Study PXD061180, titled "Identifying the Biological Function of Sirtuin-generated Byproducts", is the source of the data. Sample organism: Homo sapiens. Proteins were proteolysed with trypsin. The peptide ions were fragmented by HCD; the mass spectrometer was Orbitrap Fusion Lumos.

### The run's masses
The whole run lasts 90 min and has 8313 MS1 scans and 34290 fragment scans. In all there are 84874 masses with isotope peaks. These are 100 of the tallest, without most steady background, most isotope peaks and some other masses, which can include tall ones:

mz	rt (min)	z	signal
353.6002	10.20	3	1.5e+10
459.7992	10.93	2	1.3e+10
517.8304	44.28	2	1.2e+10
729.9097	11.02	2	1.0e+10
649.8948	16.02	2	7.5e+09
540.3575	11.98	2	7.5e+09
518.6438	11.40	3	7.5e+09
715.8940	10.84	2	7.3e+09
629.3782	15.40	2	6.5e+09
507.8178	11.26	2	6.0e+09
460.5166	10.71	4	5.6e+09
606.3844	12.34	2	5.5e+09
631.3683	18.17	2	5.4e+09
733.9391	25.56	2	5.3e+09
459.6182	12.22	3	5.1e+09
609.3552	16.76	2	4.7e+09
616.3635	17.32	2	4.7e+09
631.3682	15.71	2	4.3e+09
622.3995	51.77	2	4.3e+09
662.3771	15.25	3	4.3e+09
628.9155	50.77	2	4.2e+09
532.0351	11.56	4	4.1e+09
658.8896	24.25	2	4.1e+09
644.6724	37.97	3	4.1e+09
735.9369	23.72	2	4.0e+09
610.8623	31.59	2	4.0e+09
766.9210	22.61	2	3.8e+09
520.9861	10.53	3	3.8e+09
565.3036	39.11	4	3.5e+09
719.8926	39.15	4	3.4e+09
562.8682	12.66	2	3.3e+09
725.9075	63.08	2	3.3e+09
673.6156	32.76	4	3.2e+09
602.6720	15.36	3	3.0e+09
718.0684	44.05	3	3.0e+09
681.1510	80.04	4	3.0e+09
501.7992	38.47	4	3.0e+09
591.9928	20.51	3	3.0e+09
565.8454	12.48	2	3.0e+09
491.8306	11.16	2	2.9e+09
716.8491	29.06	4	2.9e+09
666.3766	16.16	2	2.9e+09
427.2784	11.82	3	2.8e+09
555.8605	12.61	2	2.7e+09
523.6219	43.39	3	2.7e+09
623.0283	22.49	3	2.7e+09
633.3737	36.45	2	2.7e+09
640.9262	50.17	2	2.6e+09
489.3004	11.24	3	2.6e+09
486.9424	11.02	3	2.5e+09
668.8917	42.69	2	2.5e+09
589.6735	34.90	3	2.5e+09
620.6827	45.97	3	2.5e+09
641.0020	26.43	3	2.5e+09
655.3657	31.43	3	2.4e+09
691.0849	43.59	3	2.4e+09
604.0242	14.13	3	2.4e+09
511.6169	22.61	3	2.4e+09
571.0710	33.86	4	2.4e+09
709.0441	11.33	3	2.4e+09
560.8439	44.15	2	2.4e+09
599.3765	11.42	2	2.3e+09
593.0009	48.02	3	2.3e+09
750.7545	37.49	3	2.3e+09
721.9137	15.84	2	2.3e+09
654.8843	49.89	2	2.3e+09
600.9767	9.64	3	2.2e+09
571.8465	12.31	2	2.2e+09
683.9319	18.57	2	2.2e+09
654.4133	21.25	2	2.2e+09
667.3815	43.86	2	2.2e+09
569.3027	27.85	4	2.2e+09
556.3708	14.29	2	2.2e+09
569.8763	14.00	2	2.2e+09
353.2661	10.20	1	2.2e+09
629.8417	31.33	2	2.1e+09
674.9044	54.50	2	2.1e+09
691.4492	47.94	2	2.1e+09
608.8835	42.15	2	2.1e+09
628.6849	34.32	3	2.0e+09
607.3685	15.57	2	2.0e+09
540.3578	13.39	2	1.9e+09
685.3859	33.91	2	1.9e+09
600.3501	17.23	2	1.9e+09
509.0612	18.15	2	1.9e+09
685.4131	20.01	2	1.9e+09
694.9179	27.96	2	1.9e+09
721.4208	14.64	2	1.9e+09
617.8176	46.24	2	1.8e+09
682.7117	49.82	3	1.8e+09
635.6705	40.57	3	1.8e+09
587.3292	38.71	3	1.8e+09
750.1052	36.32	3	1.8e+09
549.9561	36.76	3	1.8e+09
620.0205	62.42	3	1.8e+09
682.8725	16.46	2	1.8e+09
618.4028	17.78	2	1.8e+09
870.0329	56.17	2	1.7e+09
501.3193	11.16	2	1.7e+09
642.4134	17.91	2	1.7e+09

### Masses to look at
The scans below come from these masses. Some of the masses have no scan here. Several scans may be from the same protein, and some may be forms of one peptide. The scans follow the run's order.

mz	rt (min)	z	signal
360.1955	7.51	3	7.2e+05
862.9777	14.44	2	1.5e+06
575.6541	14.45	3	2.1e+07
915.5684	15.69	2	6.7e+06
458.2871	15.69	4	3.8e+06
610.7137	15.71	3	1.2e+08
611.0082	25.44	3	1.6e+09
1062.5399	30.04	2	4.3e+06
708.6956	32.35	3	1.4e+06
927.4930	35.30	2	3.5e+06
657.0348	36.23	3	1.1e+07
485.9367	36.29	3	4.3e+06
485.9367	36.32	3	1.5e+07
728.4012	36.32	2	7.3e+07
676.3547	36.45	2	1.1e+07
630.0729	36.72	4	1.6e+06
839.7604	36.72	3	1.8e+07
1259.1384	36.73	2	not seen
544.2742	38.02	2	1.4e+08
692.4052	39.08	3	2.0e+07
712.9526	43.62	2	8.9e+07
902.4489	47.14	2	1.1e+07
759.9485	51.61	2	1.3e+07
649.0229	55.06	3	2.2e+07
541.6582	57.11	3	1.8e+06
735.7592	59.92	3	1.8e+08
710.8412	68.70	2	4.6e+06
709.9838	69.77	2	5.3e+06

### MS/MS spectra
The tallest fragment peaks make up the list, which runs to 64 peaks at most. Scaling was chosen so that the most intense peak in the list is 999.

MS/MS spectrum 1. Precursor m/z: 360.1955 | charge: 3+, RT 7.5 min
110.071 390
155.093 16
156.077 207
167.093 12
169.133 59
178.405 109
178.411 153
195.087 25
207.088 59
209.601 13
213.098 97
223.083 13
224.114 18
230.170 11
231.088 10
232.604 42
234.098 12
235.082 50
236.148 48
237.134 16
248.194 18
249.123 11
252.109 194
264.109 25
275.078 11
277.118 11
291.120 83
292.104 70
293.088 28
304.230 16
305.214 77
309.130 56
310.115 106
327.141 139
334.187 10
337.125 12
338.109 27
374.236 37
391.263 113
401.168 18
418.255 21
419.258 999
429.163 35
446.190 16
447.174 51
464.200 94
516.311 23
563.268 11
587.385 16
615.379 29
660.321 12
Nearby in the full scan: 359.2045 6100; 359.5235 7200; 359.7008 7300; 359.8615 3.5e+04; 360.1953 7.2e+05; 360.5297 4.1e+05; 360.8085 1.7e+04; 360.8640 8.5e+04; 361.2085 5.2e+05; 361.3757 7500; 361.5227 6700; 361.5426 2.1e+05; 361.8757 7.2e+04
Top hit: (tmtpro)-NPVHNGH (confidence 0.99)
Source protein: Bifunctional 3'-phosphoadenosine 5'-phosphosulfate synthase 1 (PAPSS1, O43252) (or a close relative)
Fragment ions: 110.07 = immonium H, 156.08 = y1, 195.09 = y2-H2O, 213.10 = y2, 224.11 = internal-HN-CO, 232.60 = y4²⁺, 237.13 = internal-VH, 252.11 = internal-HN, 305.21 = intact tag, 309.13 = y3-H2O, 310.12 = y3-NH3, 327.14 = y3, 334.19 = internal-PVH, 391.26 = a1, 419.26 = b1, 446.19 = y4-H2O, 447.17 = y4-NH3, 464.20 = y4, 516.31 = b2, 563.27 = y5, 587.39 = a3, 615.38 = b3, 660.32 = y6

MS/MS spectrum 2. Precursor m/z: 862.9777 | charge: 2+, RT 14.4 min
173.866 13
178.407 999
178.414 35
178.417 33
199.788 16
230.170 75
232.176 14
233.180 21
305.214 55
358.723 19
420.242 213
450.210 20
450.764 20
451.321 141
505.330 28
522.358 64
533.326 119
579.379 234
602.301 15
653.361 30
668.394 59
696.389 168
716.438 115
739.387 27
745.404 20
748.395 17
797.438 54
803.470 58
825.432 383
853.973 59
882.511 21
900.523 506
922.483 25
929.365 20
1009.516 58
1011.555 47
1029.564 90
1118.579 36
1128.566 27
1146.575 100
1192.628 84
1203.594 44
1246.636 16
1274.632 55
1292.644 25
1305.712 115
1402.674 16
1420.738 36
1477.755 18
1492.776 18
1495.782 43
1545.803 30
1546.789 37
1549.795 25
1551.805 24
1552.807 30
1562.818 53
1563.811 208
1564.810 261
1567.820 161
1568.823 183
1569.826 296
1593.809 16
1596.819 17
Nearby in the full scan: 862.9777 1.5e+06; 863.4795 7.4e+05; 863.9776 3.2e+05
Top hit: (tmtpro)-DLYEPSHGAK(tmtpro) (confidence 0.99)
Source protein: Bifunctional 3'-phosphoadenosine 5'-phosphosulfate synthase 1 (PAPSS1, O43252)
Fragment ions: 305.21 = intact tag, 420.24 = b1, 450.21 = internal-PSHGA, 450.76 = y6²⁺, 451.32 = y1, 505.33 = a2, 522.36 = y2, 533.33 = b2, 579.38 = y3, 602.30 = b8²⁺, 653.36 = y9²⁺, 668.39 = a3, 696.39 = b3, 716.44 = y4, 797.44 = a4, 803.47 = y5, 825.43 = b4, 853.97 = precursor-H2O²⁺, 882.51 = y6-H2O, 900.52 = y6, 922.48 = b5, 1009.52 = b6, 1011.56 = y7-H2O, 1029.56 = y7, 1118.58 = a7, 1128.57 = b7-H2O, 1146.58 = b7, 1192.63 = y8, 1203.59 = b8, 1246.64 = a9, 1274.63 = b9, 1305.71 = y9

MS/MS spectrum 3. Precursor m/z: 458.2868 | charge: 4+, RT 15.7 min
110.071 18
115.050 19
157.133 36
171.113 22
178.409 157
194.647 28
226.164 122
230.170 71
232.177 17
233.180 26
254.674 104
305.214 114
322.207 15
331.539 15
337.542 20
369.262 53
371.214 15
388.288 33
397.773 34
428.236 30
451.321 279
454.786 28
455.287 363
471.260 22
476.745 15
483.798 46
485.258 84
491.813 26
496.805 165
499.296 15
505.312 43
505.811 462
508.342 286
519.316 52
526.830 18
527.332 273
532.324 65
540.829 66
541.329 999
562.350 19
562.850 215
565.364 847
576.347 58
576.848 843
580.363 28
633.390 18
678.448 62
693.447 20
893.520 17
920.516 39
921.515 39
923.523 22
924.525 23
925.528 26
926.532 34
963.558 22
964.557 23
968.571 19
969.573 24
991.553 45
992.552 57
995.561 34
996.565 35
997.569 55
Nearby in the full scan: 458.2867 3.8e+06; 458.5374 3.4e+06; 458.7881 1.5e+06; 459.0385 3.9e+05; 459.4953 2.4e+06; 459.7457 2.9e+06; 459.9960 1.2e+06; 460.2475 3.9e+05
Top hit: (tmtpro)-K(tmtpro)GDTAALGGK(tmtpro) (confidence 0.99)
Source protein: Protein canopy homolog 3 (CNPY3, Q9BT09)
Fragment ions: 115.05 = internal-GG, 171.11 = internal-LG, 226.16 = y1²⁺, 254.67 = y2²⁺, 305.21 = intact tag, 369.26 = b1²⁺, 397.77 = b2²⁺, 451.32 = y1, 455.29 = b3²⁺, 496.81 = b4-H2O²⁺, 505.81 = b4²⁺, 508.34 = y2, 532.32 = b5-H2O²⁺, 541.33 = b5²⁺, 565.36 = y3, 576.85 = b6²⁺, 633.39 = b7²⁺, 678.45 = y4

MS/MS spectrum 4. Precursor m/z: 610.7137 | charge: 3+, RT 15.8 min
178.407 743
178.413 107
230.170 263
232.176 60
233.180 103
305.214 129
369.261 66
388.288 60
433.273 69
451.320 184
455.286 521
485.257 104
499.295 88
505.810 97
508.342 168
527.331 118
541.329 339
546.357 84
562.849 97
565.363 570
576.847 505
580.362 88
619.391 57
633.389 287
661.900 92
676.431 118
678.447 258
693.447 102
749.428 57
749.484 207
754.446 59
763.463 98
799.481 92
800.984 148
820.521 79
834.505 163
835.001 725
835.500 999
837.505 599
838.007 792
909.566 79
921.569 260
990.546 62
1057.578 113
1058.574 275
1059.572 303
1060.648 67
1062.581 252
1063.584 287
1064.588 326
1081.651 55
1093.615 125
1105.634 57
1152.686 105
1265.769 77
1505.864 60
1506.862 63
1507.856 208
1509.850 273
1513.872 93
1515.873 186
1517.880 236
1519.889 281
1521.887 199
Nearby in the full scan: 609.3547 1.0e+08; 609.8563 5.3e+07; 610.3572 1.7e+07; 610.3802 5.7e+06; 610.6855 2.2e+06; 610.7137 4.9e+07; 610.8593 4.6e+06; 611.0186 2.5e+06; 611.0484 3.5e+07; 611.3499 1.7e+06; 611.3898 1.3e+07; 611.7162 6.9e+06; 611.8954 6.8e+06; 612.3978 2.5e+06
The same neutral mass as scan 3, at another charge and at about the same time. Shared peaks include scan 3's b4²⁺, b5²⁺, b6²⁺, b7²⁺, y1, y2, y3 and y4.
Top hit: (tmtpro)-K(tmtpro)GDTAALGGK(tmtpro) (confidence 0.99)
Source protein: Protein canopy homolog 3 (CNPY3, Q9BT09)
Fragment ions: 305.21 = intact tag, 369.26 = b1²⁺, 451.32 = y1, 455.29 = b3²⁺, 505.81 = b4²⁺, 508.34 = y2, 541.33 = b5²⁺, 565.36 = y3, 576.85 = b6²⁺, 633.39 = b7²⁺, 661.90 = b8²⁺, 678.45 = y4, 749.48 = y5, 820.52 = y6, 909.57 = b3, 921.57 = y7, 1081.65 = b5, 1093.62 = y9, 1152.69 = b6, 1265.77 = b7

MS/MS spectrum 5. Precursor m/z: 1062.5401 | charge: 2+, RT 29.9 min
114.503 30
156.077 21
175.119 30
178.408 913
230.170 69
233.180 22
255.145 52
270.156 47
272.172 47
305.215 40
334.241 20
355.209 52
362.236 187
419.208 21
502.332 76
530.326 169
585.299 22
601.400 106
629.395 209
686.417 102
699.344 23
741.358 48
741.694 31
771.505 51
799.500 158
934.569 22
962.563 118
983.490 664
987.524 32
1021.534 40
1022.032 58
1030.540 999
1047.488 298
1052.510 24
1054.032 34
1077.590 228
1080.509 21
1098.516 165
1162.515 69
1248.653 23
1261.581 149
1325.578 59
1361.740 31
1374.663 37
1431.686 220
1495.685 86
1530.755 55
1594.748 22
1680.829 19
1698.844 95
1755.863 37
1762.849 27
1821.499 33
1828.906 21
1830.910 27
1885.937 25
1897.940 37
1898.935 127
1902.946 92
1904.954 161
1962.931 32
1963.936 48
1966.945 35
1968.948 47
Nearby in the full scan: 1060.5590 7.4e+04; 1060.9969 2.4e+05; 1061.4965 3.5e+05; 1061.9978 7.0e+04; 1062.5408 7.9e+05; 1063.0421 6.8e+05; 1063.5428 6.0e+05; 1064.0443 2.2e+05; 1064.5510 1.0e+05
Top hit: (tmtpro)-PAVGIYNDNINTEM(ox)PR (confidence 0.55) / (tmtpro)-PAGVIYNDNINTEM(ox)PR (confidence 0.25)
Source protein: CUB domain-containing protein 1 (CDCP1, Q9H5V8), if the peptide is right
Fragment ions, assuming the first: 175.12 = y1, 255.15 = y2-NH3, 272.17 = y2, 305.22 = intact tag, 355.21 = y3-CH4SO, 419.21 = y3, 585.30 = y5-CH4SO, 601.40 = a4, 629.40 = b4, 699.34 = y6-CH4SO, 1030.54 = precursor-CH4SO²⁺, 1054.03 = precursor-NH3²⁺, 1248.65 = b9, 1361.74 = b10, 1431.69 = y12-CH4SO, 1495.69 = y12

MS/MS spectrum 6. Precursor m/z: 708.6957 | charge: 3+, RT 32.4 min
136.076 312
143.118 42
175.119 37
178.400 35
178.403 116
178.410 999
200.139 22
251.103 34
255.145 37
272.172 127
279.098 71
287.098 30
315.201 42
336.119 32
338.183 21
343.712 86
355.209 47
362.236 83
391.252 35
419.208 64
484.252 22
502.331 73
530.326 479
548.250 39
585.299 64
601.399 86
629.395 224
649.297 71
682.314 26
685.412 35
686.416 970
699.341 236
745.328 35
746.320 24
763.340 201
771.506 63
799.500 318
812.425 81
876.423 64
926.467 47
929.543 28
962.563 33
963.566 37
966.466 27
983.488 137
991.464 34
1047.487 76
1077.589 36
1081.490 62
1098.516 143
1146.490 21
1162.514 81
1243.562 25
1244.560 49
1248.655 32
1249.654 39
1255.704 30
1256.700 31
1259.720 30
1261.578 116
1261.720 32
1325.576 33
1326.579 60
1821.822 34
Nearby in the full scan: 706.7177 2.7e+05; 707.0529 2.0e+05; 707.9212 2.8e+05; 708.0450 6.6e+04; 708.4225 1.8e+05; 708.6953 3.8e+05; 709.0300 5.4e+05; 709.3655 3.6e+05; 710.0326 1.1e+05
Top hit: (tmtpro)-PAVGIYNDNINTEM(ox)PR (confidence 0.98)
Source protein: CUB domain-containing protein 1 (CDCP1, Q9H5V8)
Fragment ions: 136.08 = immonium Y, 175.12 = y1, 255.15 = y2-NH3, 272.17 = y2, 355.21 = y3-CH4SO, 419.21 = y3, 484.25 = y4-CH4SO, 548.25 = y4, 585.30 = y5-CH4SO, 601.40 = a4, 629.40 = b4, 649.30 = y5, 699.34 = y6-CH4SO, 745.33 = y6-H2O, 746.32 = y6-NH3, 763.34 = y6, 812.43 = y7-CH4SO, 876.42 = y7, 926.47 = y8-CH4SO, 1248.66 = b9, 1249.65 = b9 iso1

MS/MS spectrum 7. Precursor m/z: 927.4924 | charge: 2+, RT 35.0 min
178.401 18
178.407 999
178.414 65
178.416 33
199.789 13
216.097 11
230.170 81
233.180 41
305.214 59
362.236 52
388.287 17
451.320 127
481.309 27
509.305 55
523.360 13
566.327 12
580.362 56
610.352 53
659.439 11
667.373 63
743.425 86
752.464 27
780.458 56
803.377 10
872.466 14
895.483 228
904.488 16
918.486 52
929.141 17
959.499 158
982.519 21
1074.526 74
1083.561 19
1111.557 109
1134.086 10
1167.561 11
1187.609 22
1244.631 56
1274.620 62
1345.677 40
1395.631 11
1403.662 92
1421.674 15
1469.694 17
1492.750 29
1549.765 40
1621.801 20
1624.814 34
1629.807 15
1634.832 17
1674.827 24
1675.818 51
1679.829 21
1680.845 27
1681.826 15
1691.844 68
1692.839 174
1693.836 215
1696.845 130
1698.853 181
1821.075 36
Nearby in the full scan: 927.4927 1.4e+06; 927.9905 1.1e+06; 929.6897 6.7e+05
Top hit: (tmtpro)-GFTGIDSEYEK(tmtpro) (confidence 0.99)
Source protein: Bifunctional 3'-phosphoadenosine 5'-phosphosulfate synthase 1 (PAPSS1, O43252)
Fragment ions: 305.21 = intact tag, 362.24 = b1, 451.32 = y1, 481.31 = a2, 509.31 = b2, 580.36 = y2, 610.35 = b3, 667.37 = b4, 743.43 = y3, 752.46 = a5, 780.46 = b5, 872.47 = y4, 895.48 = b6, 918.49 = precursor-H2O²⁺, 959.50 = y5, 982.52 = b7, 1074.53 = y6, 1083.56 = a8, 1111.56 = b8, 1187.61 = y7, 1244.63 = y8, 1274.62 = b9, 1345.68 = y9, 1403.66 = b10, 1492.75 = y10

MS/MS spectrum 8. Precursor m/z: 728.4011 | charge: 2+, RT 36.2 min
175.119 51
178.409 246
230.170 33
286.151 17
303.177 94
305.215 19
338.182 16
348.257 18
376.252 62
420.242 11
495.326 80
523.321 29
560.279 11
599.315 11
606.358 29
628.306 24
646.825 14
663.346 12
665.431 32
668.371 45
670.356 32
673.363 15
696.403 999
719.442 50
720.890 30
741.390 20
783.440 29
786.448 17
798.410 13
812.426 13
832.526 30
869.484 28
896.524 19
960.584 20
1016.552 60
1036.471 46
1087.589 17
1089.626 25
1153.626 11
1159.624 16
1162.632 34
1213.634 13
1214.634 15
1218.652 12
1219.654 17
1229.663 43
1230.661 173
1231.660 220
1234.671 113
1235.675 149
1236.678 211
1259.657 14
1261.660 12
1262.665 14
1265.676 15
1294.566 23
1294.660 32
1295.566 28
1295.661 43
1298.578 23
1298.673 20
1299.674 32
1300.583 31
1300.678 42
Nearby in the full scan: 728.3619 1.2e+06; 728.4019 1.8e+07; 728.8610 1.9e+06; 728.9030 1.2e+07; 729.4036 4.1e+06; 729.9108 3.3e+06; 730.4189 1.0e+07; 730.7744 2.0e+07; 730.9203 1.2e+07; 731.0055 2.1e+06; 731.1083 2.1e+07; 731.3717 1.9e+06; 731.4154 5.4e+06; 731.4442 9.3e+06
Top hit: (tmtpro)-AFM(ox)IIQEQR (confidence 0.90)
Source protein: CUB domain-containing protein 1 (CDCP1, Q9H5V8)
Fragment ions: 175.12 = y1, 286.15 = y2-NH3, 303.18 = y2, 305.22 = intact tag, 348.26 = a1, 376.25 = b1, 495.33 = a2, 523.32 = b2, 560.28 = y4, 606.36 = b3-CH4SO, 670.36 = b3, 673.36 = y5, 696.40 = precursor-CH4SO²⁺, 719.44 = b4-CH4SO, 783.44 = b4, 786.45 = y6, 832.53 = b5-CH4SO, 869.48 = y7-CH4SO, 896.52 = b5, 960.58 = b6-CH4SO, 1016.55 = y8-CH4SO, 1089.63 = b7-CH4SO, 1153.63 = b7

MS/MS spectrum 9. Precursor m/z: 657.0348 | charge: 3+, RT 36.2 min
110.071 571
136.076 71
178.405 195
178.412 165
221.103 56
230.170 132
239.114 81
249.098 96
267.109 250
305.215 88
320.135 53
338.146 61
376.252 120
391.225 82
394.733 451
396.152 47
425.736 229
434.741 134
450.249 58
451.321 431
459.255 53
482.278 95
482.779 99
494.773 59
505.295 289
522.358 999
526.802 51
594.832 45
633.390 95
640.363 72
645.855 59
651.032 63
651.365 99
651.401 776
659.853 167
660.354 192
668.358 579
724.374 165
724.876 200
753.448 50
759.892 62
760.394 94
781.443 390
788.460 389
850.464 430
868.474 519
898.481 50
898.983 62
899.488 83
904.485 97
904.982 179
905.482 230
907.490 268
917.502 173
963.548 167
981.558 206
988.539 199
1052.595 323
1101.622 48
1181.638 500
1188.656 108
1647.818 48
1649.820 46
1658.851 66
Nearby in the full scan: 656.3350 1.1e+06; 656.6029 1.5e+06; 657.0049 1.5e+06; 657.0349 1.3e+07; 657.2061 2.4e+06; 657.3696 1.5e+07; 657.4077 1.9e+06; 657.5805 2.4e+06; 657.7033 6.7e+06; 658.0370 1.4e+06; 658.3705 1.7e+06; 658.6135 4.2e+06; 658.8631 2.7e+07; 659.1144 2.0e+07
Top hit: (tmtpro)-AEYISLAEHEAK(tmtpro) (confidence 0.99)
Source protein: Uveal autoantigen with coiled-coil domains and ankyrin repeats (UACA, Q9BZF9)
Fragment ions: 110.07 = immonium H, 136.08 = immonium Y, 239.11 = internal-EH-CO, 249.10 = internal-EH-H2O, 267.11 = internal-EH, 305.22 = intact tag, 320.14 = internal-AEH-H2O, 338.15 = internal-AEH, 376.25 = b1, 394.73 = y4²⁺, 396.15 = internal-EHE, 450.25 = y5-H2O²⁺, 451.32 = y1, 459.26 = y5²⁺, 494.77 = y6²⁺, 505.30 = b2, 522.36 = y2, 594.83 = y8²⁺, 633.39 = y3-H2O, 640.36 = a3, 651.03 = precursor-H2O³⁺, 651.37 = precursor-H2O³⁺ iso1, 651.40 = y3, 659.85 = b9²⁺, 660.35 = b9²⁺ iso1, 668.36 = b3, 724.37 = b10²⁺, 724.88 = b10²⁺ iso1, 753.45 = a4, 759.89 = b11²⁺, 760.39 = b11²⁺ iso1, 781.44 = b4, 788.46 = y4, 850.46 = b5-H2O, 868.47 = b5, 899.49 = y5-H2O, 917.50 = y5, 963.55 = b6-H2O, 981.56 = b6, 988.54 = y6, 1052.60 = b7, 1101.62 = y7, 1181.64 = b8, 1188.66 = y8

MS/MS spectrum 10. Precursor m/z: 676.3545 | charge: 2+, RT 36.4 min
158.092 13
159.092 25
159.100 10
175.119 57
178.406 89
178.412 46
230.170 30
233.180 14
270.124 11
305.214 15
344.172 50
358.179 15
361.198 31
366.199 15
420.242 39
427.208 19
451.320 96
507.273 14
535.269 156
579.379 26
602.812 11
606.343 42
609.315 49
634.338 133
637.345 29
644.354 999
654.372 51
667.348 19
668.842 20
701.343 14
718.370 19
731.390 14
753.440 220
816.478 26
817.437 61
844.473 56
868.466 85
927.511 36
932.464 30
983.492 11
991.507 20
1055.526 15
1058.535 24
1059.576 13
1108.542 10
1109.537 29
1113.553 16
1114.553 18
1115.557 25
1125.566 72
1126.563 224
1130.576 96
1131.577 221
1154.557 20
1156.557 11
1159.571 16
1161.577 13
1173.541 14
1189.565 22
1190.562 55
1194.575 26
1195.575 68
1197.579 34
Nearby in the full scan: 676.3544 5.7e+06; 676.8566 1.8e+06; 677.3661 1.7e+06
Top hit: (tmtpro)-DDVPLM(ox)WR (confidence 0.99)
Source protein: Bifunctional 3'-phosphoadenosine 5'-phosphosulfate synthase 1 (PAPSS1, O43252)
Fragment ions: 158.09 = y1-NH3, 159.09 = immonium W, 175.12 = y1, 305.21 = intact tag, 344.17 = y2-NH3, 358.18 = internal-PLM(ox), 361.20 = y2, 420.24 = b1, 507.27 = a2, 535.27 = b2, 606.34 = a3, 634.34 = b3, 644.35 = precursor-CH4SO²⁺, 654.37 = y5-CH4SO, 667.35 = precursor-H2O²⁺, 701.34 = y5-NH3, 718.37 = y5, 731.39 = b4, 753.44 = y6-CH4SO, 816.48 = a5, 817.44 = y6, 844.47 = b5, 868.47 = y7-CH4SO, 927.51 = b6-CH4SO, 932.46 = y7, 991.51 = b6, 1159.57 = b7-H2O

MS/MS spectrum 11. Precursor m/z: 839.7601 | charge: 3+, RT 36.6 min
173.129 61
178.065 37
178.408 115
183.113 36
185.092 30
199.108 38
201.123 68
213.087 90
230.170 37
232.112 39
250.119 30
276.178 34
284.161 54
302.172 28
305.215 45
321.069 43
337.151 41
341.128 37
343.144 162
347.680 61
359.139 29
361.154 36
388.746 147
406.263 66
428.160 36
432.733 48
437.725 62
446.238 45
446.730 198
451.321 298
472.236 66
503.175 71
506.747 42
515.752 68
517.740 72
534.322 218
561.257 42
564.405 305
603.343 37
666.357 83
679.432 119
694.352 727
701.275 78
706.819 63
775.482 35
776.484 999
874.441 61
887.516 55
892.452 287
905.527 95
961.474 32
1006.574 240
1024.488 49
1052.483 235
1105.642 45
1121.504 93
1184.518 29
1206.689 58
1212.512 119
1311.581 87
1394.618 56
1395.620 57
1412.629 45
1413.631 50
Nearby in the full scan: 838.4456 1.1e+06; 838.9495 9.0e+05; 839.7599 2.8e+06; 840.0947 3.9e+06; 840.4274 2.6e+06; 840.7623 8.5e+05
Top hit: (tmtpro)-TQC(cam)PTC(cam)C(cam)VTVTEPDLK(tmtpro) (confidence 0.99)
Source protein: E3 ubiquitin-protein ligase RAD18 (RAD18, Q9NS91)
Fragment ions: 173.13 = internal-VT-CO, 183.11 = internal-VT-H2O, 185.09 = internal-PD-CO, 199.11 = internal-PT, 201.12 = internal-VT, 213.09 = internal-PD, 284.16 = internal-TVT-H2O, 302.17 = internal-TVT, 305.22 = intact tag, 321.07 = internal-C(cam)C(cam), 341.13 = internal-C(cam)PT-H2O, 343.14 = internal-C(cam)VT-H2O, 359.14 = internal-C(cam)PT, 361.15 = internal-C(cam)VT, 388.75 = y4²⁺, 406.26 = b1, 451.32 = y1, 534.32 = b2, 564.41 = y2, 666.36 = a3, 679.43 = y3, 694.35 = b3, 776.48 = y4, 874.44 = b5-H2O, 887.52 = y5-H2O, 892.45 = b5, 905.53 = y5, 1006.57 = y6, 1024.49 = a6, 1052.48 = b6, 1105.64 = y7, 1184.52 = a7, 1206.69 = y8, 1212.51 = b7, 1311.58 = b8, 1394.62 = b9-H2O, 1395.62 = b9-H2O iso1, 1412.63 = b9, 1413.63 = b9 iso1

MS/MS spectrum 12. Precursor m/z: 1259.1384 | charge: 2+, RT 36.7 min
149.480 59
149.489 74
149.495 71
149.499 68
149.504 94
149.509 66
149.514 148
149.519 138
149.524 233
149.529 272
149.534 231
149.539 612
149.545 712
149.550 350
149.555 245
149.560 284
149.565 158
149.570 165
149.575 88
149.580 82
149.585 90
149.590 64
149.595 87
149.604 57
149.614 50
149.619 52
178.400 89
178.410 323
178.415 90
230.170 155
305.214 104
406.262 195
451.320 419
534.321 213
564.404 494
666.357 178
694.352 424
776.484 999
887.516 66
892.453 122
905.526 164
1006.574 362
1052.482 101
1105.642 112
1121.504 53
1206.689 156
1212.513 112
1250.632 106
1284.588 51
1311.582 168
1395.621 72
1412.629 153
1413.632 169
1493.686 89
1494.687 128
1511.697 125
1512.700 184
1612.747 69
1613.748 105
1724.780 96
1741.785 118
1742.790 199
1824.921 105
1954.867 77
The same neutral mass as scan 11, at another charge and at about the same time. Recurring here: scan 11's b9, y1, y2, y4, y5, y6, y7 and y8.
Top hit: (tmtpro)-TQC(cam)PTC(cam)C(cam)VTVTEPDLK(tmtpro) (confidence 0.99)
Source protein: E3 ubiquitin-protein ligase RAD18 (RAD18, Q9NS91)
Fragment ions: 305.21 = intact tag, 406.26 = b1, 451.32 = y1, 534.32 = b2, 564.40 = y2, 666.36 = a3, 694.35 = b3, 776.48 = y4, 887.52 = y5-H2O, 892.45 = b5, 905.53 = y5, 1006.57 = y6, 1052.48 = b6, 1105.64 = y7, 1206.69 = y8, 1212.51 = b7, 1250.63 = precursor-NH3²⁺, 1311.58 = b8, 1412.63 = b9, 1413.63 = b9 iso1, 1493.69 = b10-H2O, 1494.69 = b10-H2O iso1, 1511.70 = b10, 1512.70 = b10 iso1, 1612.75 = b11, 1613.75 = b11 iso1, 1741.79 = b12, 1742.79 = b12 iso1

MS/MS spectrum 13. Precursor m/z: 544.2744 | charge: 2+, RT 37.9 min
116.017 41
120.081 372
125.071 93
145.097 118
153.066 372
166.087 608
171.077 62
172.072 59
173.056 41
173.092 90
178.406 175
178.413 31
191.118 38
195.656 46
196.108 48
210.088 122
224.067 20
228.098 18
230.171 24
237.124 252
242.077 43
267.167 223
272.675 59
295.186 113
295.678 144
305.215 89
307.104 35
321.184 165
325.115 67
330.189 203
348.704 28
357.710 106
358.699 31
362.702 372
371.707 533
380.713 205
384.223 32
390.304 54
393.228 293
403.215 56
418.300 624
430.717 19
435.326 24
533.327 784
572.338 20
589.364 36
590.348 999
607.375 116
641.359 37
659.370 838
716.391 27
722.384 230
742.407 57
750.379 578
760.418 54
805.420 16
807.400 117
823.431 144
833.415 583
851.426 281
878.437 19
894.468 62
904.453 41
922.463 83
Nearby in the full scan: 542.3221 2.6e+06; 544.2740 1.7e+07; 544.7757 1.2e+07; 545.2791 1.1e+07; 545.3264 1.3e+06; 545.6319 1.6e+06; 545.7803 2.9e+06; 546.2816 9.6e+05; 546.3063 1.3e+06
Top hit: (tmtpro)-LDGC(cam)TAF (confidence 0.99)
Source protein: Bifunctional 3'-phosphoadenosine 5'-phosphosulfate synthase 1 (PAPSS1, O43252)
Fragment ions: 120.08 = immonium F, 145.10 = internal-TA-CO, 166.09 = y1, 173.06 = internal-DG, 173.09 = internal-TA, 237.12 = y2, 305.22 = intact tag, 390.30 = a1, 418.30 = b1, 533.33 = b2, 572.34 = b3-H2O, 590.35 = b3, 722.38 = a4, 750.38 = b4, 823.43 = a5, 833.42 = b5-H2O, 851.43 = b5, 894.47 = a6, 904.45 = b6-H2O, 922.46 = b6

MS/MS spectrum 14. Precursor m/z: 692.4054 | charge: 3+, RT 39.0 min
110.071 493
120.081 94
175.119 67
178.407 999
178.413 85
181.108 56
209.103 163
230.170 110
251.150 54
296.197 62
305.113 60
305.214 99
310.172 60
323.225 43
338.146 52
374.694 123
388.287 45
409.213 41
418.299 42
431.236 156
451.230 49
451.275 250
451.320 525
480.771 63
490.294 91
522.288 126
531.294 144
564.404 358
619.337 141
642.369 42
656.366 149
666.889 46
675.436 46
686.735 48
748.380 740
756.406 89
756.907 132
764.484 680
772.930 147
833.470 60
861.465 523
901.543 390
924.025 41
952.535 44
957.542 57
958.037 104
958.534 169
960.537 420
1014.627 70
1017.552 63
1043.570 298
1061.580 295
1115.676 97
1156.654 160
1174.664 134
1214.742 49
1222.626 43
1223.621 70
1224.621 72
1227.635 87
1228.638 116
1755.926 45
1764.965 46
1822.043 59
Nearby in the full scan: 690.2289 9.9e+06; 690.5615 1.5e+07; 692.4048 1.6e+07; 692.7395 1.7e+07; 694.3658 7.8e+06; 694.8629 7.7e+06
Top hit: (tmtpro)-GQEEIVTLHAEIK(tmtpro) (confidence 0.99)
Source protein: Uveal autoantigen with coiled-coil domains and ankyrin repeats (UACA, Q9BZF9)
Fragment ions: 110.07 = immonium H, 181.11 = internal-HA-CO, 209.10 = internal-HA, 251.15 = internal-LH, 305.21 = intact tag, 338.15 = internal-HAE, 451.23 = internal-LHAE, 451.28 = y5²⁺, 451.32 = y1, 490.29 = b2, 564.40 = y2, 619.34 = b3, 656.37 = b9²⁺, 675.44 = y3-H2O, 686.74 = precursor-NH3³⁺, 748.38 = b4, 756.41 = b11²⁺, 756.91 = b11²⁺ iso1, 764.48 = y4, 833.47 = a5, 861.47 = b5, 901.54 = y5, 960.54 = b6, 1014.63 = y6, 1043.57 = b7-H2O, 1061.58 = b7, 1115.68 = y7, 1156.65 = b8-H2O, 1174.66 = b8, 1214.74 = y8

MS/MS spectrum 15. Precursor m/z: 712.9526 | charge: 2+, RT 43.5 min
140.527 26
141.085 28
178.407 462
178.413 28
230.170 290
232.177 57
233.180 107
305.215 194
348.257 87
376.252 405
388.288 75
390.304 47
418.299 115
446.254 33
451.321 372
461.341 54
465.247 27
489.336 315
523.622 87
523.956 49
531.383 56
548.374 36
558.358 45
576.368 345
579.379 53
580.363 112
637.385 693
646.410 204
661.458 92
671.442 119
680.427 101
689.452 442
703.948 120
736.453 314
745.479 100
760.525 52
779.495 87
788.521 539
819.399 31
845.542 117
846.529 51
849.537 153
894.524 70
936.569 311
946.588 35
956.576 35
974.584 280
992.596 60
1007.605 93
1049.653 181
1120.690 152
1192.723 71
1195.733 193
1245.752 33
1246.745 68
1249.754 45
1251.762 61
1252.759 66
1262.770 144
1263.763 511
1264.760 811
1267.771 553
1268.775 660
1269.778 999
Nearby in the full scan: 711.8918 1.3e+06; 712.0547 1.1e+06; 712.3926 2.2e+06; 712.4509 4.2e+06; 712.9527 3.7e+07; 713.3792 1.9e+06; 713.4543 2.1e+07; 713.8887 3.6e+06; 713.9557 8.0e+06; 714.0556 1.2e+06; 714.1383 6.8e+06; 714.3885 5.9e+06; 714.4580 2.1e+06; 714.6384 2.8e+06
Top hit: (tmtpro)-LLDVTQK(tmtpro) (confidence 0.90)
Source protein: Uveal autoantigen with coiled-coil domains and ankyrin repeats (UACA, Q9BZF9)
Fragment ions: 305.22 = intact tag, 390.30 = a1, 418.30 = b1, 451.32 = y1, 531.38 = b2, 579.38 = y2, 646.41 = b3, 680.43 = y3, 703.95 = precursor-H2O²⁺, 745.48 = b4, 779.50 = y4, 846.53 = b5, 894.52 = y5, 946.59 = a6, 956.58 = b6-H2O, 974.58 = b6, 1007.61 = y6

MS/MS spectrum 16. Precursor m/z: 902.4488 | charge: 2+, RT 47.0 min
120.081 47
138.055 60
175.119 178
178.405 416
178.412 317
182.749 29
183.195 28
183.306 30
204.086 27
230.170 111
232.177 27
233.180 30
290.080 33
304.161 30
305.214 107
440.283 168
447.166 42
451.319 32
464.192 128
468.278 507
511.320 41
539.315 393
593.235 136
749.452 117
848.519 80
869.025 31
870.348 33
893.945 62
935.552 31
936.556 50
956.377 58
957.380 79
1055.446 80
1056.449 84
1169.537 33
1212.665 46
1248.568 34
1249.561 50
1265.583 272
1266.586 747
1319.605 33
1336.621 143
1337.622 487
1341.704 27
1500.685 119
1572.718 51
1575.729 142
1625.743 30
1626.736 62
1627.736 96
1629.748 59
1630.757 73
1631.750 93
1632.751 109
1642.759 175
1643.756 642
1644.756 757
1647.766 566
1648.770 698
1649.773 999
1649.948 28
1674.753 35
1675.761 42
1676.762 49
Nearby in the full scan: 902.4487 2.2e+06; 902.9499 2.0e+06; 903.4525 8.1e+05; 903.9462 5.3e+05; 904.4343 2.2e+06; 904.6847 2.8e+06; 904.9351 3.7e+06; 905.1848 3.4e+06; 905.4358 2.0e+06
Top hit: (tmtpro)-YAPIVSFEEC(cam)ER (confidence 0.99)
Source protein: Uveal autoantigen with coiled-coil domains and ankyrin repeats (UACA, Q9BZF9)
Fragment ions: 120.08 = immonium F, 175.12 = y1, 304.16 = y2, 305.21 = intact tag, 440.28 = a1, 447.17 = y3-NH3, 464.19 = y3, 468.28 = b1, 511.32 = a2, 539.32 = b2, 593.24 = y4, 749.45 = b4, 848.52 = b5, 935.55 = b6, 956.38 = y7, 1055.45 = y8, 1056.45 = y8 iso1, 1248.57 = y10-NH3, 1249.56 = y10-NH3 iso1, 1265.58 = y10, 1319.61 = y11-NH3, 1336.62 = y11

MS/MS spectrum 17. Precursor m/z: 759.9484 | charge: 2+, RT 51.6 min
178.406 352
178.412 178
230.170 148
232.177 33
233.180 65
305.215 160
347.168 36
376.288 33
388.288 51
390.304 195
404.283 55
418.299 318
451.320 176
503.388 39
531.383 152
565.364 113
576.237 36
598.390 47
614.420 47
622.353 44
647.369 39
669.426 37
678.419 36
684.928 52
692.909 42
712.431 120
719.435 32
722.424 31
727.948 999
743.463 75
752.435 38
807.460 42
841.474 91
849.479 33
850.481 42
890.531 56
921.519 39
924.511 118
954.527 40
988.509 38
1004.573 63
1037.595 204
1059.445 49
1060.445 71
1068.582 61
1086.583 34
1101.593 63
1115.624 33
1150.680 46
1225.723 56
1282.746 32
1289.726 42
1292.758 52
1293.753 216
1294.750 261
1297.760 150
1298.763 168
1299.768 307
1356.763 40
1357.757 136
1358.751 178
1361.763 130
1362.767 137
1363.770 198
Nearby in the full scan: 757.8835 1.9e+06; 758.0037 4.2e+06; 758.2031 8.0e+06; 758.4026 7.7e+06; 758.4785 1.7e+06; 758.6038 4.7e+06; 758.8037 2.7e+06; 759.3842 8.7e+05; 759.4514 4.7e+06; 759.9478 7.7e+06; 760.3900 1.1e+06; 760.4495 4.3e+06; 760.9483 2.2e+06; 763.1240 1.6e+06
Top hit: (tmtpro)-ILM(ox)EFNK(tmtpro) (confidence 0.99)
Source protein: Structural maintenance of chromosomes protein 3 (SMC3, Q9UQE7)
Fragment ions: 305.22 = intact tag, 390.30 = a1, 418.30 = b1, 451.32 = y1, 503.39 = a2, 531.38 = b2, 565.36 = y2, 614.42 = b3-CH4SO, 678.42 = b3, 712.43 = y3, 727.95 = precursor-CH4SO²⁺, 743.46 = b4-CH4SO, 807.46 = b4, 841.47 = y4, 890.53 = b5-CH4SO, 924.51 = y5-CH4SO, 954.53 = b5, 988.51 = y5, 1004.57 = b6-CH4SO, 1037.60 = y6-CH4SO, 1068.58 = b6, 1101.59 = y6

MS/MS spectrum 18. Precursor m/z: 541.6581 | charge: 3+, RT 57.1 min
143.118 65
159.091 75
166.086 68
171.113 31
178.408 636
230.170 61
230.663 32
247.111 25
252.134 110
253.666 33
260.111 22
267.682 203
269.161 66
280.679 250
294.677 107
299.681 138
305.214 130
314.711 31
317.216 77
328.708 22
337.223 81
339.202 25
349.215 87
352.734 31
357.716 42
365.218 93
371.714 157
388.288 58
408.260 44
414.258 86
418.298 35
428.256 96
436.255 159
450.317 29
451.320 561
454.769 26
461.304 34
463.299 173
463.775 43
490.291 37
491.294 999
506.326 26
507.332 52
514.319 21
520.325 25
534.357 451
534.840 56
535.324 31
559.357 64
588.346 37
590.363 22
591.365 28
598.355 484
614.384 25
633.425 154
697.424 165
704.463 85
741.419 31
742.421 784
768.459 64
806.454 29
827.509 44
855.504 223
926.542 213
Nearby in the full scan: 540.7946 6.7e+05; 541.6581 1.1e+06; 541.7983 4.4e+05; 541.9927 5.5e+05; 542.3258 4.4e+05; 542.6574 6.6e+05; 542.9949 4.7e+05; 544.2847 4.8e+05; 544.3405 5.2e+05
Top hit: (tmtpro)-WPPGLAVM(ox)K(tmtpro) (confidence 0.99)
Source protein: E3 ubiquitin-protein ligase RAD18 (RAD18, Q9NS91)
Fragment ions: 143.12 = internal-GL-CO, 159.09 = immonium W, 171.11 = internal-GL, 247.11 = internal-VM(ox), 252.13 = internal-PPG, 267.68 = y2-CH4SO²⁺, 299.68 = y2²⁺, 305.21 = intact tag, 317.22 = y3-CH4SO²⁺, 339.20 = internal-PGLA, 349.22 = y3²⁺, 365.22 = internal-PPGL, 436.26 = internal-PPGLA, 451.32 = y1, 463.30 = a1, 491.29 = b1, 520.33 = precursor-CH4SO³⁺, 534.36 = y2-CH4SO, 535.32 = internal-PPGLAV, 588.35 = b2, 598.36 = y2, 633.43 = y3-CH4SO, 697.42 = y3, 704.46 = y4-CH4SO, 742.42 = b4, 768.46 = y4, 827.51 = a5, 855.50 = b5, 926.54 = b6

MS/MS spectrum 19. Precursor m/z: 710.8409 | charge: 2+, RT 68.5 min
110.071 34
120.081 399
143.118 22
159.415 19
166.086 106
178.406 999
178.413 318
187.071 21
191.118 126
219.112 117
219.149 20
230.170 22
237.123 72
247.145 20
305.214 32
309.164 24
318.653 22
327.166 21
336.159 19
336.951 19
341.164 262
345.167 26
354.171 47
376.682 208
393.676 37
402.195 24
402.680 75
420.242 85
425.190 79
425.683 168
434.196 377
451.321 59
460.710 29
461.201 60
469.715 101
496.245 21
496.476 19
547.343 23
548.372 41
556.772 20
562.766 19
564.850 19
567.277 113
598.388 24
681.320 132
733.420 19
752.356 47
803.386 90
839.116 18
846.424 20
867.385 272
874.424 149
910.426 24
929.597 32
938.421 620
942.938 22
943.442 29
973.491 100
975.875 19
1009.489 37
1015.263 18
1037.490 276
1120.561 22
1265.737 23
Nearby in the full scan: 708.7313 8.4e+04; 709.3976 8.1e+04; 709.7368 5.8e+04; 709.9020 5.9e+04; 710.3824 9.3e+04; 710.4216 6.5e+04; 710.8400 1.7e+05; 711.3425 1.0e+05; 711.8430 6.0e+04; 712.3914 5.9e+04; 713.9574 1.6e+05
Top hit: (tmtpro)-DM(ox)NADAVFAF (confidence 0.99)
Source protein: Bifunctional 3'-phosphoadenosine 5'-phosphosulfate synthase 1 (PAPSS1, O43252)
Fragment ions: 120.08 = immonium F, 166.09 = y1, 219.11 = y2-H2O, 237.12 = y2, 305.21 = intact tag, 420.24 = b1, 567.28 = b2, 681.32 = b3, 752.36 = b4, 803.39 = b5-CH4SO, 867.39 = b5, 874.42 = b6-CH4SO, 910.43 = a6, 938.42 = b6, 973.49 = b7-CH4SO, 1009.49 = a7, 1037.49 = b7, 1120.56 = b8-CH4SO

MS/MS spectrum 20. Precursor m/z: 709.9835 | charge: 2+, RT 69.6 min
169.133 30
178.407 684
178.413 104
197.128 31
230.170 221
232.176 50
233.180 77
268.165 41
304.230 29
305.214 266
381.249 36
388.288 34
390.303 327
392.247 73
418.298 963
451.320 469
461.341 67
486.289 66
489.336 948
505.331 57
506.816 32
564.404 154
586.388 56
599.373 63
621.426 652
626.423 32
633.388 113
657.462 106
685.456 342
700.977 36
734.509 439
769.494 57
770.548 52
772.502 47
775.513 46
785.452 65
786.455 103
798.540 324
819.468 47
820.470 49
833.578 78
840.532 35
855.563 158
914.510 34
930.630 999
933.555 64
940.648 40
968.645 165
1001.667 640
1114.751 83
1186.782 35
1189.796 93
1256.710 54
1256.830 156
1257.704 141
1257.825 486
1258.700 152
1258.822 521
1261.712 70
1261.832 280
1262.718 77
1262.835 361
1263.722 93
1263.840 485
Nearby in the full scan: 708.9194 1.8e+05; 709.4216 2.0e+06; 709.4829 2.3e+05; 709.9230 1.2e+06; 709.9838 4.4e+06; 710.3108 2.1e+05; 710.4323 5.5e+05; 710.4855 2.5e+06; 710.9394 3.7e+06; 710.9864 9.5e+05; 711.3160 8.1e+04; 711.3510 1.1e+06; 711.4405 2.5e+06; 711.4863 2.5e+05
Top hit: (tmtpro)-IAPVIGLK(tmtpro) (confidence 0.99)
Source protein: Ribonuclease P protein subunit p38 (RPP38, P78345)
Fragment ions: 169.13 = internal-PV-CO, 197.13 = internal-PV, 268.17 = internal-APV, 305.21 = intact tag, 381.25 = internal-APVI, 390.30 = a1, 418.30 = b1, 451.32 = y1, 461.34 = a2, 489.34 = b2, 564.40 = y2, 586.39 = b3, 621.43 = y3, 657.46 = a4, 685.46 = b4, 700.98 = precursor-H2O²⁺, 734.51 = y4, 770.55 = a5, 798.54 = b5, 833.58 = y5, 855.56 = b6, 930.63 = y6, 940.65 = a7, 968.65 = b7, 1001.67 = y7

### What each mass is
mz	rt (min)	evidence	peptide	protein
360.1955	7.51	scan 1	(tmtpro)-NPVHNGH	PAPSS1 (or a close relative)
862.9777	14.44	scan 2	(tmtpro)-DLYEPSHGAK(tmtpro)	PAPSS1
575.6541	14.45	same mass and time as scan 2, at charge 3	(tmtpro)-DLYEPSHGAK(tmtpro)	PAPSS1
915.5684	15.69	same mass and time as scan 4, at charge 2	(tmtpro)-K(tmtpro)GDTAALGGK(tmtpro)	CNPY3
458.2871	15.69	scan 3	(tmtpro)-K(tmtpro)GDTAALGGK(tmtpro)	CNPY3
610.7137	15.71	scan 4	(tmtpro)-K(tmtpro)GDTAALGGK(tmtpro)	CNPY3
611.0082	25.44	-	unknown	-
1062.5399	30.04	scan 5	(tmtpro)-PAVGIYNDNINTEM(ox)PR (uncertain)	CDCP1, if the peptide is right
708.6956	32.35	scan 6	(tmtpro)-PAVGIYNDNINTEM(ox)PR	CDCP1
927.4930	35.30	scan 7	(tmtpro)-GFTGIDSEYEK(tmtpro)	PAPSS1
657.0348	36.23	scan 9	(tmtpro)-AEYISLAEHEAK(tmtpro)	UACA
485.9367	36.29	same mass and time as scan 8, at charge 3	(tmtpro)-AFM(ox)IIQEQR	CDCP1
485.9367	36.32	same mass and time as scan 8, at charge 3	(tmtpro)-AFM(ox)IIQEQR	CDCP1
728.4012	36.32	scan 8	(tmtpro)-AFM(ox)IIQEQR	CDCP1
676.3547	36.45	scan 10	(tmtpro)-DDVPLM(ox)WR	PAPSS1
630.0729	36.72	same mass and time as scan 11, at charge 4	(tmtpro)-TQC(cam)PTC(cam)C(cam)VTVTEPDLK(tmtpro)	RAD18
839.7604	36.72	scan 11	(tmtpro)-TQC(cam)PTC(cam)C(cam)VTVTEPDLK(tmtpro)	RAD18
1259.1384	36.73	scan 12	(tmtpro)-TQC(cam)PTC(cam)C(cam)VTVTEPDLK(tmtpro)	RAD18
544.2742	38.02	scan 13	(tmtpro)-LDGC(cam)TAF	PAPSS1
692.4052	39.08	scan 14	(tmtpro)-GQEEIVTLHAEIK(tmtpro)	UACA
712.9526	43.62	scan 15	(tmtpro)-LLDVTQK(tmtpro)	UACA
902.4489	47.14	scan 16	(tmtpro)-YAPIVSFEEC(cam)ER	UACA
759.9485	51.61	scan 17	(tmtpro)-ILM(ox)EFNK(tmtpro)	SMC3
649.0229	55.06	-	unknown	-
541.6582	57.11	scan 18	(tmtpro)-WPPGLAVM(ox)K(tmtpro)	RAD18
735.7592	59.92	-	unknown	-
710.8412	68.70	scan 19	(tmtpro)-DM(ox)NADAVFAF	PAPSS1
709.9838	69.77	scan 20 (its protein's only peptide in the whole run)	(tmtpro)-IAPVIGLK(tmtpro)	RPP38 (rests on one peptide)

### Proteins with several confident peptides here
- Scans 1, 2, 7, 10, 13 and 19: 6 peptides of Bifunctional 3'-phosphoadenosine 5'-phosphosulfate synthase 1 (PAPSS1, O43252). These scans cover residues 184-194, 320-326, 409-418, 422-428, 461-468 and 535-544 of its 624 residues. 1 of the peptides could also come from a close relative.
- Scans 6 and 8: 2 peptides of CUB domain-containing protein 1 (CDCP1, Q9H5V8). These scans cover residues 604-612 and 702-717 of its 836 residues. Scan 5 may belong here too.
- Scans 9, 14, 15 and 16: 4 peptides of Uveal autoantigen with coiled-coil domains and ankyrin repeats (UACA, Q9BZF9). These scans cover residues 768-774, 920-931, 956-968 and 985-996 of its 1416 residues.
- Scans 11, 12 and 18: 2 peptides of E3 ubiquitin-protein ligase RAD18 (RAD18, Q9NS91). These scans cover residues 9-17 and 58-73 of its 495 residues.